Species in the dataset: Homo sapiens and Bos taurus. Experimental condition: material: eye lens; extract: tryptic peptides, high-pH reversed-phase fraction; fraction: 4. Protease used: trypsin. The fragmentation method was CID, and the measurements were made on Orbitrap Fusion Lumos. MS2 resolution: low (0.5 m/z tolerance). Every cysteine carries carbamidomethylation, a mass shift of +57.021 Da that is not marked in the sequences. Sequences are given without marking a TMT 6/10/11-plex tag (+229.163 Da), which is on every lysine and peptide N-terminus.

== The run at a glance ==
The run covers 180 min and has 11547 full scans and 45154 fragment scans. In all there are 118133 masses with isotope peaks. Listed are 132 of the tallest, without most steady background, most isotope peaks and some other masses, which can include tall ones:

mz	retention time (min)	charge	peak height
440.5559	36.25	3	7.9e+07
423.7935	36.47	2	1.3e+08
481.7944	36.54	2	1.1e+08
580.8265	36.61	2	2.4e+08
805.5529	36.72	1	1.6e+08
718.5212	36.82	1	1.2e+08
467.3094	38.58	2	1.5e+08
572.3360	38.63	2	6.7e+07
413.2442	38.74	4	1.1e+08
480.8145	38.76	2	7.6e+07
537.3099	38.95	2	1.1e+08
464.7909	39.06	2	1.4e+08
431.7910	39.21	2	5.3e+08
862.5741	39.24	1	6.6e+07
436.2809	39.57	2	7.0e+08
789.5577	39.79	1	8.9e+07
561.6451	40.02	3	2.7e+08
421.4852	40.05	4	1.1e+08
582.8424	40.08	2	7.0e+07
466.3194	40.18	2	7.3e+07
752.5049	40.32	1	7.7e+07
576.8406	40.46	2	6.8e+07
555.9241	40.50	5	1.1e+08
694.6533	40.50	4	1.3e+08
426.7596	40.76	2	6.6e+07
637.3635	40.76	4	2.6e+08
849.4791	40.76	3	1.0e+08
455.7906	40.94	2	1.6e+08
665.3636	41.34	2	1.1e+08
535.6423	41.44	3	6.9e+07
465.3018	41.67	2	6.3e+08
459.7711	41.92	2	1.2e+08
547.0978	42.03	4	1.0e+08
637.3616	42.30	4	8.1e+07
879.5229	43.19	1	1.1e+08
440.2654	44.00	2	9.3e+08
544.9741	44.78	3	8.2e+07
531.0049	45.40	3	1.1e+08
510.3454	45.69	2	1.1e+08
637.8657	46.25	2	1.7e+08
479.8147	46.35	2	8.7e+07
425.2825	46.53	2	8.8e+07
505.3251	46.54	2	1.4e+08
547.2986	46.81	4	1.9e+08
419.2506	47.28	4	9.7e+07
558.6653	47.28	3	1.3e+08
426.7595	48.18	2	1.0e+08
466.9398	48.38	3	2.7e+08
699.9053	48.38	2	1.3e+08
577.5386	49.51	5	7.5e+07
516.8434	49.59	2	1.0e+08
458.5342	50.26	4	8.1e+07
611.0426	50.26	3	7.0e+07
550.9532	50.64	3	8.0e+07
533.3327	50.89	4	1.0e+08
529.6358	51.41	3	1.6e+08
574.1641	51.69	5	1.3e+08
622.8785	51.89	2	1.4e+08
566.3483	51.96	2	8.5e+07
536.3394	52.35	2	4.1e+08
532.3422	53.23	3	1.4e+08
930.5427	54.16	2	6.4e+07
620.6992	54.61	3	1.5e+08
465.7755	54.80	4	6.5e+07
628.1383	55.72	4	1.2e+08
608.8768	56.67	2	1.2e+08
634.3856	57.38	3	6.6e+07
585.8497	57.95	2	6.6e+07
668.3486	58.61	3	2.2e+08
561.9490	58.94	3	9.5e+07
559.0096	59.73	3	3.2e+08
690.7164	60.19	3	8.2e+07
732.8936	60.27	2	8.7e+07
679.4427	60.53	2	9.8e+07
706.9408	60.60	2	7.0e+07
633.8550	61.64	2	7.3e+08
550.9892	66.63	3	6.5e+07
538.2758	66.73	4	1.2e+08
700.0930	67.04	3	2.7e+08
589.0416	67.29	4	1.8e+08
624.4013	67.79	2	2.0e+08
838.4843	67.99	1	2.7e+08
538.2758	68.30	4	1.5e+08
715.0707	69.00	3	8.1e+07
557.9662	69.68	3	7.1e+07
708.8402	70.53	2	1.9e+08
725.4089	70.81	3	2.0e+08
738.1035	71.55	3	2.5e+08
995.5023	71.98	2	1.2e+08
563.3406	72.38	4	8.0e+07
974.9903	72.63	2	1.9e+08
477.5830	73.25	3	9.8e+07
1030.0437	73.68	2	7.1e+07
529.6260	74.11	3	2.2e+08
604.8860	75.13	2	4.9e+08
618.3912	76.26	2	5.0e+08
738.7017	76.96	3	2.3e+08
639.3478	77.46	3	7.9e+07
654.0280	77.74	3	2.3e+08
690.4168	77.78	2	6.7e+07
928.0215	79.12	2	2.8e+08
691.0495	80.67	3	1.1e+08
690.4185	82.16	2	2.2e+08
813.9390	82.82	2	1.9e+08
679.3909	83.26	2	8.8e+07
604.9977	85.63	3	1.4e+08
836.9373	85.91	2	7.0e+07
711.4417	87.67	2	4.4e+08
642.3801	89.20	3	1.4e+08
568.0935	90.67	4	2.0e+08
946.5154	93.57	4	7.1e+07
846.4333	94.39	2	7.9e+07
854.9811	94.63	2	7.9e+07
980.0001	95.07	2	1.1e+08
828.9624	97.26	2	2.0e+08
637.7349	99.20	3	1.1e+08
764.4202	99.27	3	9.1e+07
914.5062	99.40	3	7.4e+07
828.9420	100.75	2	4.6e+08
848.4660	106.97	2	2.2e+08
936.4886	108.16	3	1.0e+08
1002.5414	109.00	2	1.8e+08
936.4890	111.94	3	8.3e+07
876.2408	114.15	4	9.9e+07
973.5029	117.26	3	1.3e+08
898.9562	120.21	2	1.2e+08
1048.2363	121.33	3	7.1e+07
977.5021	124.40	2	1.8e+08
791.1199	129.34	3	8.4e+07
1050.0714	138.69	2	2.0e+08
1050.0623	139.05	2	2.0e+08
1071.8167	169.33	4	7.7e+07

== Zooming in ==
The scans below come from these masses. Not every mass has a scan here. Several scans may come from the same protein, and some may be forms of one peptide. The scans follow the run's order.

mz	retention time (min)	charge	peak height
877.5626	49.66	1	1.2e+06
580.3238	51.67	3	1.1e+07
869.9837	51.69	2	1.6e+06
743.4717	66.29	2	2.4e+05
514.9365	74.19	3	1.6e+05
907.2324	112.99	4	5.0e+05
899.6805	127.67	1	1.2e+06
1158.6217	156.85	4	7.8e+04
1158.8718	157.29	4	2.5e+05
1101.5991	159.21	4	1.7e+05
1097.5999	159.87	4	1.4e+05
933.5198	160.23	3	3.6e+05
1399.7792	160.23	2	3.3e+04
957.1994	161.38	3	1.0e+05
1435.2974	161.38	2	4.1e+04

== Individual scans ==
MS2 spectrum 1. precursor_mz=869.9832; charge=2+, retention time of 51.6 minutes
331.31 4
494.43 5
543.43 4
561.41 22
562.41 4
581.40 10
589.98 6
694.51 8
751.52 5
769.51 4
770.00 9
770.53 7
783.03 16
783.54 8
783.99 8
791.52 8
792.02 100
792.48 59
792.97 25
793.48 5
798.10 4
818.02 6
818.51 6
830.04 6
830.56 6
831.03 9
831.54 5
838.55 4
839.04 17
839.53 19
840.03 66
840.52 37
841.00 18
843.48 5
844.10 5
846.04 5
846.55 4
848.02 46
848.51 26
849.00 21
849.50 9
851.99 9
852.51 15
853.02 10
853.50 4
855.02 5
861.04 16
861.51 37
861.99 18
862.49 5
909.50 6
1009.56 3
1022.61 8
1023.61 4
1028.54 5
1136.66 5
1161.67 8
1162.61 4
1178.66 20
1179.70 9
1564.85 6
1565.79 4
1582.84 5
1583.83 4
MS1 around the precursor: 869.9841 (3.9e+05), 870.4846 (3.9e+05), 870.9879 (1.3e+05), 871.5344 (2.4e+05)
Top candidate: TYSLGSALRPTTSR, 99%
Source protein: Vimentin (VIM, P48616)
What each peak is:
  331.31 b1
  494.43 b2
  543.43 y5-H2O
  561.41 y5
  562.41 y5 isotope
  581.40 b3
  694.51 b4
  751.52 b5
  783.03 b13²⁺
  830.56 y7
  838.55 b6
  861.04 prec-H2O²⁺
  909.50 b7
  1022.61 b8
  1023.61 b8 isotope
  1028.54 y10-NH3
  1161.67 b9-NH3
  1162.61 b9-NH3 isotope
  1178.66 b9
  1179.70 b9 isotope
  1564.85 b13
  1565.79 b13 isotope

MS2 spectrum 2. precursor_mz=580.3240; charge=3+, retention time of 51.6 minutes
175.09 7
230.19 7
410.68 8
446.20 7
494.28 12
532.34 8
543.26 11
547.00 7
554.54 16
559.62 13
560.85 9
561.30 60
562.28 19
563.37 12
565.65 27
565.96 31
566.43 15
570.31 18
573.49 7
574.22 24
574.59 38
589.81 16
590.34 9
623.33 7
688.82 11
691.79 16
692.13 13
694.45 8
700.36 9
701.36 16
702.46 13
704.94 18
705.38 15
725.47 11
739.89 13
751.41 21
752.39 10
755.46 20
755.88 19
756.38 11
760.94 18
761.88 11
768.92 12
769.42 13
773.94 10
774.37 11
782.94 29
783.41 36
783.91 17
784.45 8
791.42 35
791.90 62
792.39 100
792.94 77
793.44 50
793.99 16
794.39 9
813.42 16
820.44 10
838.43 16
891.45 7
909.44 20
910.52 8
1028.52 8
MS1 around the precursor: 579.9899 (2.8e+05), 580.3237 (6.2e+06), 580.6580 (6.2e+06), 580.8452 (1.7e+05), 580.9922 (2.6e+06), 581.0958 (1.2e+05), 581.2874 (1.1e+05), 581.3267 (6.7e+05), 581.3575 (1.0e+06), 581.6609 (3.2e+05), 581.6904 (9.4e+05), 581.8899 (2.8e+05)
Same neutral mass as scan 1, in a different charge state and at about the same time. The peaks in common include that scan's b2, b4, b5, b6, b7, b13²⁺ and y5.
Top candidate: TYSLGSALRPTTSR, 99%
Source protein: Vimentin (VIM, P48616)
What each peak is:
  175.09 y1
  494.28 b2
  543.26 y5-H2O
  561.30 y5
  562.28 y5 isotope
  574.59 prec-H2O³⁺
  589.81 b9²⁺
  623.33 y12²⁺
  688.82 b11²⁺
  694.45 b4
  700.36 y6-NH3
  704.94 y13²⁺
  739.89 b12²⁺
  751.41 b5
  752.39 b5 isotope
  773.94 b13-H2O²⁺
  783.41 b13²⁺
  820.44 b6-H2O
  838.43 b6
  891.45 b7-H2O
  909.44 b7
  910.52 b7 isotope

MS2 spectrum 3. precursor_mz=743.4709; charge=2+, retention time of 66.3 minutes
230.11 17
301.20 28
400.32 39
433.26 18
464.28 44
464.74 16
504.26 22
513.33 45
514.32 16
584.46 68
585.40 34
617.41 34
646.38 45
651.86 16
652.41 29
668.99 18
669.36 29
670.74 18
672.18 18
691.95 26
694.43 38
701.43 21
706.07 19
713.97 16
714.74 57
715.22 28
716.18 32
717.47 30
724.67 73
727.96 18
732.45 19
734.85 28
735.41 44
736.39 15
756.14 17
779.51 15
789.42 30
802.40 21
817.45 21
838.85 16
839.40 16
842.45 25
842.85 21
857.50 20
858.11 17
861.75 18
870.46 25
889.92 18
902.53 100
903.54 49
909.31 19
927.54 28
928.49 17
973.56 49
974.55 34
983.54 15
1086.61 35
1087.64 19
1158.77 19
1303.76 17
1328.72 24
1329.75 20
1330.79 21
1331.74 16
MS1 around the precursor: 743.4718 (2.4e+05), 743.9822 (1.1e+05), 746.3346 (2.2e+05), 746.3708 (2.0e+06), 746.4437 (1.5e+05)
Top candidate: AVIAPSTLAGK, 99%
Source protein: NADH dehydrogenase [ubiquinone] 1 beta subcomplex subunit 11, mitochondrial (NDUFB11, Q8HXG5)
What each peak is:
  301.20 b1
  400.32 b2
  433.26 y2
  504.26 y3
  513.33 b3
  514.32 b3 isotope
  584.46 b4
  585.40 b4 isotope
  617.41 y4
  701.43 y5-NH3
  735.41 prec-NH3²⁺
  902.53 y7
  903.54 y7 isotope
  973.56 y8
  974.55 y8 isotope
  1086.61 y9
  1087.64 y9 isotope

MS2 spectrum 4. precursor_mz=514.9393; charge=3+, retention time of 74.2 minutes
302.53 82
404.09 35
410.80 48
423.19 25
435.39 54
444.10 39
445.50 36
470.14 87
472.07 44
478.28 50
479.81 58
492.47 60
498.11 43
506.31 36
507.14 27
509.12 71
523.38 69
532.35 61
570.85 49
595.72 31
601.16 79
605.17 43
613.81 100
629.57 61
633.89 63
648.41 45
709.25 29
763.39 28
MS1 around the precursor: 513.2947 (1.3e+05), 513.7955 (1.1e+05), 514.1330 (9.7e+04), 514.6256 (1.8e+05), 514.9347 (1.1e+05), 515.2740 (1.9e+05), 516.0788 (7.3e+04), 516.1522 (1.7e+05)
Top candidate: none found

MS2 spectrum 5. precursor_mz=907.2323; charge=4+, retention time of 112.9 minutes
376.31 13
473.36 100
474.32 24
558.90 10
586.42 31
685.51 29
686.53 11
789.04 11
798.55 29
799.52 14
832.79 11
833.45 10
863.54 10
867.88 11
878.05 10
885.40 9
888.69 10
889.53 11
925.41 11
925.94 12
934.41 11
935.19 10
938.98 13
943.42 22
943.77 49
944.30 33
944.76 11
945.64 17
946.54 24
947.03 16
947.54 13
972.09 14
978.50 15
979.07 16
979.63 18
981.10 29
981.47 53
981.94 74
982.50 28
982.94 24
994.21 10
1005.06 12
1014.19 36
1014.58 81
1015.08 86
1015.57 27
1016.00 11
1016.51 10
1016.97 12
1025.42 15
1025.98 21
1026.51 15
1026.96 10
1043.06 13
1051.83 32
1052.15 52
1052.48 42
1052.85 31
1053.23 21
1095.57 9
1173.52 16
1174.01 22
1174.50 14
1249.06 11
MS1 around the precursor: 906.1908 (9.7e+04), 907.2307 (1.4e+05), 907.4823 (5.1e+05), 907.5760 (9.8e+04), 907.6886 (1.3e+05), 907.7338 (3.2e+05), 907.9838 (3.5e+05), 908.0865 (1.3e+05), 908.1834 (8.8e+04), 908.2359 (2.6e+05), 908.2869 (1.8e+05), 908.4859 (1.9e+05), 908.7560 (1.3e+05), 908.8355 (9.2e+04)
Top candidate: IIYEDDQCLAFHDISPQAPTHFLVIPK, 99%
Source protein: Adenosine 5'-monophosphoramidase HINT1 (HINT1, P62958)
What each peak is:
  376.31 y1
  473.36 y2
  474.32 y2 isotope
  586.42 y3
  685.51 y4
  686.53 y4 isotope
  789.04 y12²⁺
  798.55 y5
  799.52 y5 isotope
  832.79 y13²⁺
  863.54 b5
  889.53 y14²⁺
  925.41 b13²⁺
  943.77 b22³⁺
  945.64 y6
  946.54 y15²⁺
  978.50 b6
  981.47 b23³⁺
  981.94 b14²⁺
  1014.19 b24³⁺
  1015.08 y16²⁺
  1025.98 b15²⁺
  1052.15 b25³⁺
  1173.52 b18²⁺

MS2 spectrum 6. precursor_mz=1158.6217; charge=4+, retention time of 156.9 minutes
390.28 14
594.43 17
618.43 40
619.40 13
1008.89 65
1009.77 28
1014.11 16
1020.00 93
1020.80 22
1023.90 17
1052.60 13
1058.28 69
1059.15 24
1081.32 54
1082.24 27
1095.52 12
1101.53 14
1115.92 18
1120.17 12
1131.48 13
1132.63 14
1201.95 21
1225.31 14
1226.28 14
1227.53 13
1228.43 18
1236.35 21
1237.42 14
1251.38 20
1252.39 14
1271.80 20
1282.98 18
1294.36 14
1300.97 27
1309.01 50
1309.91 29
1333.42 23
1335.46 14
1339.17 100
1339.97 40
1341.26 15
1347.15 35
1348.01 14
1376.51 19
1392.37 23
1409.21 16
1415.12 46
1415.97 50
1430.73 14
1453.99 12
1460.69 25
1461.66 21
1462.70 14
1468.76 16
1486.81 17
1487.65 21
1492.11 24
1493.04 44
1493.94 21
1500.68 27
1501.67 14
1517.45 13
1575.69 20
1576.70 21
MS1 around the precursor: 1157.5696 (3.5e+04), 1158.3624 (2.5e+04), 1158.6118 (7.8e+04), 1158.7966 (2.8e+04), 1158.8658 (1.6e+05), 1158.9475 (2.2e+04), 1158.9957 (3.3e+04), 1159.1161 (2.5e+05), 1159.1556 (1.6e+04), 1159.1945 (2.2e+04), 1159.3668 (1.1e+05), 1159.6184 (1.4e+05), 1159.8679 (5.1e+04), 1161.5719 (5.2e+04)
Top candidate: NYSPYYNTIDDLKDQIVDLTVGNNKTLLDIDNTR, 90%
Source protein: Keratin, type I cytoskeletal 9 (KRT9, P35527, Homo sapiens) (or a close relative), a common contaminant
What each peak is:
  390.28 y3
  594.43 b3
  618.43 y5
  619.40 y5 isotope
  1008.89 y16²⁺
  1020.00 y23³⁺
  1058.28 y24³⁺
  1081.32 b14²⁺
  1115.92 y18²⁺
  1131.48 b7
  1201.95 b16²⁺
  1225.31 b26³⁺
  1236.35 y20²⁺
  1251.38 b17²⁺
  1309.01 b18²⁺
  1339.17 b29³⁺
  1347.15 y31³⁺
  1415.12 b31³⁺
  1415.97 b20²⁺
  1460.69 b10
  1461.66 b10 isotope
  1575.69 b11
  1576.70 b11 isotope

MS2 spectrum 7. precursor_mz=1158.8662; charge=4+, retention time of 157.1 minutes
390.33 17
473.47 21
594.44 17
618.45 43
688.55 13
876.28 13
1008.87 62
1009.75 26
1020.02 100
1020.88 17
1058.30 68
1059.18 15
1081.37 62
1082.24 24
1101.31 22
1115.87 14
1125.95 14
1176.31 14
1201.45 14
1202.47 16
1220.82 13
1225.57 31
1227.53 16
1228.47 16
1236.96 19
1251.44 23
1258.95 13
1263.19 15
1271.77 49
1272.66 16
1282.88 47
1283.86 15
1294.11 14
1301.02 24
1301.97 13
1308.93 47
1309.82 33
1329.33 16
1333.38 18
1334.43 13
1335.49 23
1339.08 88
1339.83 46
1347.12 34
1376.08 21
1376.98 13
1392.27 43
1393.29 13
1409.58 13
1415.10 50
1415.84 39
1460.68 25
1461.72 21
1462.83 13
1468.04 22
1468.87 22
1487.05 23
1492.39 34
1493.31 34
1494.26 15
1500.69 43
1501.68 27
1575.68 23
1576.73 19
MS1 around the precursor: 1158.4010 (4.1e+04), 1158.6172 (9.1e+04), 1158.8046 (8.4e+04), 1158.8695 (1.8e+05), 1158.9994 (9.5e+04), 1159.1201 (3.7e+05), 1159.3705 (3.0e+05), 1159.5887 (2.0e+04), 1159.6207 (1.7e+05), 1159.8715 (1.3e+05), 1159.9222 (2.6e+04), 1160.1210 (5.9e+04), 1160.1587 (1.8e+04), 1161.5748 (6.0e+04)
Top candidate: NYSPYYNTIDDLKDQIVDLTVGNNKTLLDIDNTR at M+1, 70%; else NYSPYYNTIDDLKDQIVDLTVGN(deam)NKTLLDIDNTR, 5%; else something else, 25%
Source protein: Keratin, type I cytoskeletal 9 (KRT9, P35527, Homo sapiens) (or a close relative), a common contaminant, if the peptide is right
What each peak is (first sequence):
  390.33 y3
  594.44 b3
  618.45 y5
  1008.87 y16²⁺
  1020.02 y23³⁺
  1058.30 y24³⁺
  1081.37 b14²⁺
  1115.87 y18²⁺
  1251.44 b17²⁺
  1294.11 y21²⁺
  1308.93 b18²⁺
  1339.08 b29³⁺
  1347.12 y31³⁺
  1415.10 b31³⁺
  1415.84 b20²⁺
  1460.68 b10
  1461.72 b10 isotope
  1575.68 b11
  1576.73 b11 isotope

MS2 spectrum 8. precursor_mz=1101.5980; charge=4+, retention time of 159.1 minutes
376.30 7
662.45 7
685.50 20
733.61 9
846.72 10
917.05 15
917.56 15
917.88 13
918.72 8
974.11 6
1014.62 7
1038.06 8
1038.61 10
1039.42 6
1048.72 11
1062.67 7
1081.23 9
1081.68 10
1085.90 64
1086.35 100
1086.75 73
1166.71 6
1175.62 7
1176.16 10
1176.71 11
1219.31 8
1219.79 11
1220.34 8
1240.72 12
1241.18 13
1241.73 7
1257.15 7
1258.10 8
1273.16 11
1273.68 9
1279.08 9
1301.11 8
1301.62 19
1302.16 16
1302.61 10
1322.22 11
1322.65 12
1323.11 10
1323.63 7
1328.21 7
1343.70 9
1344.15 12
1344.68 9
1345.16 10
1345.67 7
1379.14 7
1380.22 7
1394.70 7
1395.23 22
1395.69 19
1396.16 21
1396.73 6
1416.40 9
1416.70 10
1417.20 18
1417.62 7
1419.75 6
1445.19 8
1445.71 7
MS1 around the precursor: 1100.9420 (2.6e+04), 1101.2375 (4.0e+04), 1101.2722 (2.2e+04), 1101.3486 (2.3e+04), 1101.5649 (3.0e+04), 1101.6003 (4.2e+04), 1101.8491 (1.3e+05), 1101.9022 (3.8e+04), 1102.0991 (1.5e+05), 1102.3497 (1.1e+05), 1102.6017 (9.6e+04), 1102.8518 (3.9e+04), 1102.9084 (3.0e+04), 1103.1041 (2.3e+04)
Top candidate: QVLDNLTMEKSDLEM(ox)QYETLQEELMALKK, 85%; else something else, 15%
Source protein: Keratin, type I cytoskeletal 9 (KRT9, P35527, Homo sapiens) (or a close relative), a common contaminant
What each peak is:
  376.30 y1
  685.50 b4
  733.61 y2
  846.72 y3
  917.05 b12²⁺
  1038.06 b14²⁺
  1048.72 y5
  1166.71 b16-H2O²⁺
  1175.62 b16²⁺
  1240.72 y25³⁺
  1257.15 b17²⁺
  1273.68 b9
  1279.08 y26³⁺

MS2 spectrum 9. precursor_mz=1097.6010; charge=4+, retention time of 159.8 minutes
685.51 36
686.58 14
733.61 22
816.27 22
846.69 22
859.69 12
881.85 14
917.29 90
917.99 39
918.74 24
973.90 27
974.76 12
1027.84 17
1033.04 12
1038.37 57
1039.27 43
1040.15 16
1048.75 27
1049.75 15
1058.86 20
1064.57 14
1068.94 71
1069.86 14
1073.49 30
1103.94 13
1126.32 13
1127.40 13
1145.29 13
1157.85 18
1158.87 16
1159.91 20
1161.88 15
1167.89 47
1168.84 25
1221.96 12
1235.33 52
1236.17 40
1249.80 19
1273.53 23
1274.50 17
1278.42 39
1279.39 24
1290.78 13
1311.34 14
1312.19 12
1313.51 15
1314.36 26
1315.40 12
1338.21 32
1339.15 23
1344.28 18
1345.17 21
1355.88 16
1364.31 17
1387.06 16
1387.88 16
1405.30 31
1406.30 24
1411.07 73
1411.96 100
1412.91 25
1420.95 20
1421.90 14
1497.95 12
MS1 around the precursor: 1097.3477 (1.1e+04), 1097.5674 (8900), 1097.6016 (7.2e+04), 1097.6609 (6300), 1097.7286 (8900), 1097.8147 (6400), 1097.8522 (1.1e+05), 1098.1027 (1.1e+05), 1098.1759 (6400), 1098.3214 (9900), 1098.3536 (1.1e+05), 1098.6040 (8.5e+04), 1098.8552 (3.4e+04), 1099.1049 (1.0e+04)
Compared with scan 8, this peptide measures about 15.99 Da lighter. Recurring here: that scan's b4, b12²⁺, b14²⁺, y2, y3 and y5. Moved by the same mass, divided by the ion's charge: that scan's b16²⁺ to 1167.89, y25³⁺ to 1235.33.
Top candidate: QVLDNLTMEKSDLEMQYETLQEELMALKK, 90%
Source protein: Keratin, type I cytoskeletal 9 (KRT9, P35527, Homo sapiens) (or a close relative), a common contaminant
What each peak is:
  685.51 b4
  686.58 b4 isotope
  733.61 y2
  816.27 b10²⁺
  846.69 y3
  859.69 b11²⁺
  917.29 b12²⁺
  917.99 y4
  1027.84 y13²⁺
  1038.37 b14²⁺
  1048.75 y5
  1049.75 y5 isotope
  1103.94 b15²⁺
  1161.88 y6
  1167.89 b16²⁺
  1221.96 y16²⁺
  1235.33 y25³⁺
  1273.53 b9 or y26³⁺
  1278.42 y17²⁺
  1290.78 y7
  1311.34 y27³⁺
  1364.31 b19²⁺
  1411.96 b20-H2O²⁺
  1420.95 b20²⁺

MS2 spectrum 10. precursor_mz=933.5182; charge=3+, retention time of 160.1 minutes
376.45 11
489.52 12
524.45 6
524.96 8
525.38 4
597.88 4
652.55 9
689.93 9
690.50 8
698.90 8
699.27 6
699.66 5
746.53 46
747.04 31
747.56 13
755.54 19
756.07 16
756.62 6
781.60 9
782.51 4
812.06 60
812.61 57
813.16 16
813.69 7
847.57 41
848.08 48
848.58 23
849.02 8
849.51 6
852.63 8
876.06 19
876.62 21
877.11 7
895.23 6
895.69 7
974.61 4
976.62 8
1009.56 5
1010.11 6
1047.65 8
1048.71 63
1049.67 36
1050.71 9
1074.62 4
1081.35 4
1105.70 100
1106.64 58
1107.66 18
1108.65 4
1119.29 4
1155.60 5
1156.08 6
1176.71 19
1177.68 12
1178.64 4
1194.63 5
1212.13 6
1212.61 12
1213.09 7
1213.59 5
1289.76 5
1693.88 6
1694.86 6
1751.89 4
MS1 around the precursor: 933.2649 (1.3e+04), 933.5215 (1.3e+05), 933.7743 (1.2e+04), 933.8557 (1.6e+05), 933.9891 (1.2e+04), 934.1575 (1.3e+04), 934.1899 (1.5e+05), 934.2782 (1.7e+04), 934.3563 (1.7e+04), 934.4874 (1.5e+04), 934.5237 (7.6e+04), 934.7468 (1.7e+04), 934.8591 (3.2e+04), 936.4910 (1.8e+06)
Top candidate: GTTPYVQAFDSLLAGPVAEYLK, 99%
Source protein: Adenylyl cyclase-associated protein 1 (CAP1, Q3SYV4)
What each peak is:
  376.45 y1
  489.52 y2 or b3
  652.55 y3
  689.93 b11-H2O²⁺
  698.90 b11²⁺
  746.53 b12-H2O²⁺
  755.54 b12²⁺
  781.60 y4
  782.51 y4 isotope
  812.06 b13²⁺
  847.57 b14²⁺
  852.63 y5
  876.06 b15²⁺
  976.62 b7
  1009.56 b18²⁺
  1047.65 b8
  1048.71 y7
  1049.67 y7 isotope
  1105.70 y8
  1106.64 y8 isotope
  1176.71 y9
  1177.68 y9 isotope
  1194.63 b9
  1212.61 b21²⁺
  1289.76 y10
  1693.88 b14
  1694.86 b14 isotope
  1751.89 y14

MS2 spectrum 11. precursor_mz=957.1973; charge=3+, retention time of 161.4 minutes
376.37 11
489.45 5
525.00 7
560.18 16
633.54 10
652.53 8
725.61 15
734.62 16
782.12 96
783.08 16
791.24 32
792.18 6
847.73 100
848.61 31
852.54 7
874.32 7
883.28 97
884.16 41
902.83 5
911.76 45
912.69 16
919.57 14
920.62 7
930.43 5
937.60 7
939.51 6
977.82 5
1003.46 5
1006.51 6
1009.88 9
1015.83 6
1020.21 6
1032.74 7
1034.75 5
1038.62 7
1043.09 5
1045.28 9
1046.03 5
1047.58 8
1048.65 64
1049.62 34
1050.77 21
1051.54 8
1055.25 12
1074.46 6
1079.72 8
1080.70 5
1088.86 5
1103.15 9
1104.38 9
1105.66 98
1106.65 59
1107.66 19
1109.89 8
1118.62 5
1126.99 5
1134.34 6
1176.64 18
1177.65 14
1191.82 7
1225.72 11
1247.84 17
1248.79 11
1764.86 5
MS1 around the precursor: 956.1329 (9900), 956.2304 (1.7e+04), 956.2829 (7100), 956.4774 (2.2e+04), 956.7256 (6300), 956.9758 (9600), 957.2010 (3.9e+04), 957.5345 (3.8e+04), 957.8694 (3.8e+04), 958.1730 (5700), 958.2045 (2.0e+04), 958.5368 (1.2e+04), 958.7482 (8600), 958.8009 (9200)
Compared with scan 10, the neutral mass is about 71.04 Da heavier. The peaks in common include that scan's y1, y3, y5, y7, y8 and y9. Moved by the same mass, divided by the ion's charge: scan 10's b7 to 1047.58 (b8 here), b8 to 1118.62 (b9 here), b11²⁺ to 734.62 (b12²⁺ here), b12²⁺ to 791.24 (b13²⁺ here), b13²⁺ to 847.73 (b14²⁺ here).
Top candidate: AGTTPYVQAFDSLLAGPVAEYLK, 99%
Source protein: Adenylyl cyclase-associated protein 1 (CAP1, Q3SYV4)
What each peak is:
  376.37 y1
  489.45 y2
  525.00 y7²⁺
  560.18 b4 or b9²⁺
  633.54 b10²⁺
  652.53 y3
  725.61 b12-H2O²⁺
  734.62 b12²⁺
  782.12 b13-H2O²⁺
  791.24 b13²⁺
  847.73 b14²⁺
  852.54 y5
  883.28 b15²⁺
  911.76 b16²⁺
  919.57 b7
  920.62 b7 isotope
  1009.88 b18²⁺
  1045.28 b19²⁺
  1047.58 b8
  1048.65 y7
  1049.62 y7 isotope
  1105.66 y8
  1106.65 y8 isotope
  1109.89 b20²⁺
  1118.62 b9
  1176.64 y9
  1177.65 y9 isotope
  1247.84 b22²⁺ or y21-H2O²⁺
  1764.86 b15

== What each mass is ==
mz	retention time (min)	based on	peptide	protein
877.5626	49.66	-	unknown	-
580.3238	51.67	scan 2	TYSLGSALRPTTSR	VIM
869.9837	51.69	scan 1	TYSLGSALRPTTSR	VIM
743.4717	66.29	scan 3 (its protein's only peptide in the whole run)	AVIAPSTLAGK	NDUFB11 (rests on one peptide)
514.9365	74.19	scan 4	unknown	-
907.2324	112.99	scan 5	IIYEDDQCLAFHDISPQAPTHFLVIPK	HINT1
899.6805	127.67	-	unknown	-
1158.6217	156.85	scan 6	NYSPYYNTIDDLKDQIVDLTVGNNKTLLDIDNTR	KRT9 of Homo sapiens (or a close relative), a contaminant
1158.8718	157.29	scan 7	NYSPYYNTIDDLKDQIVDLTVGNNKTLLDIDNTR at M+1 (uncertain)	KRT9 of Homo sapiens (or a close relative), a contaminant, if the peptide is right
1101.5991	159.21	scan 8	QVLDNLTMEKSDLEM(ox)QYETLQEELMALKK	KRT9 of Homo sapiens (or a close relative), a contaminant
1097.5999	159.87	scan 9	QVLDNLTMEKSDLEMQYETLQEELMALKK	KRT9 of Homo sapiens (or a close relative), a contaminant
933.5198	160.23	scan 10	GTTPYVQAFDSLLAGPVAEYLK	CAP1
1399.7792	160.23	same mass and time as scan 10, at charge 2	GTTPYVQAFDSLLAGPVAEYLK	CAP1
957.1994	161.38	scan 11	AGTTPYVQAFDSLLAGPVAEYLK	CAP1
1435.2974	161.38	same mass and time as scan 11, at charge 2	AGTTPYVQAFDSLLAGPVAEYLK	CAP1

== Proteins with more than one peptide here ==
- Scans 6, 8 and 9: 2 peptides of Keratin, type I cytoskeletal 9 (KRT9, P35527, Homo sapiens), a common contaminant. These scans cover residues 200-233 and 262-290 of its 623 residues. Scan 7 may belong here too.
- Scans 10 and 11: 2 peptides of Adenylyl cyclase-associated protein 1 (CAP1, Q3SYV4). These scans cover residues 38-60 of its 472 residues.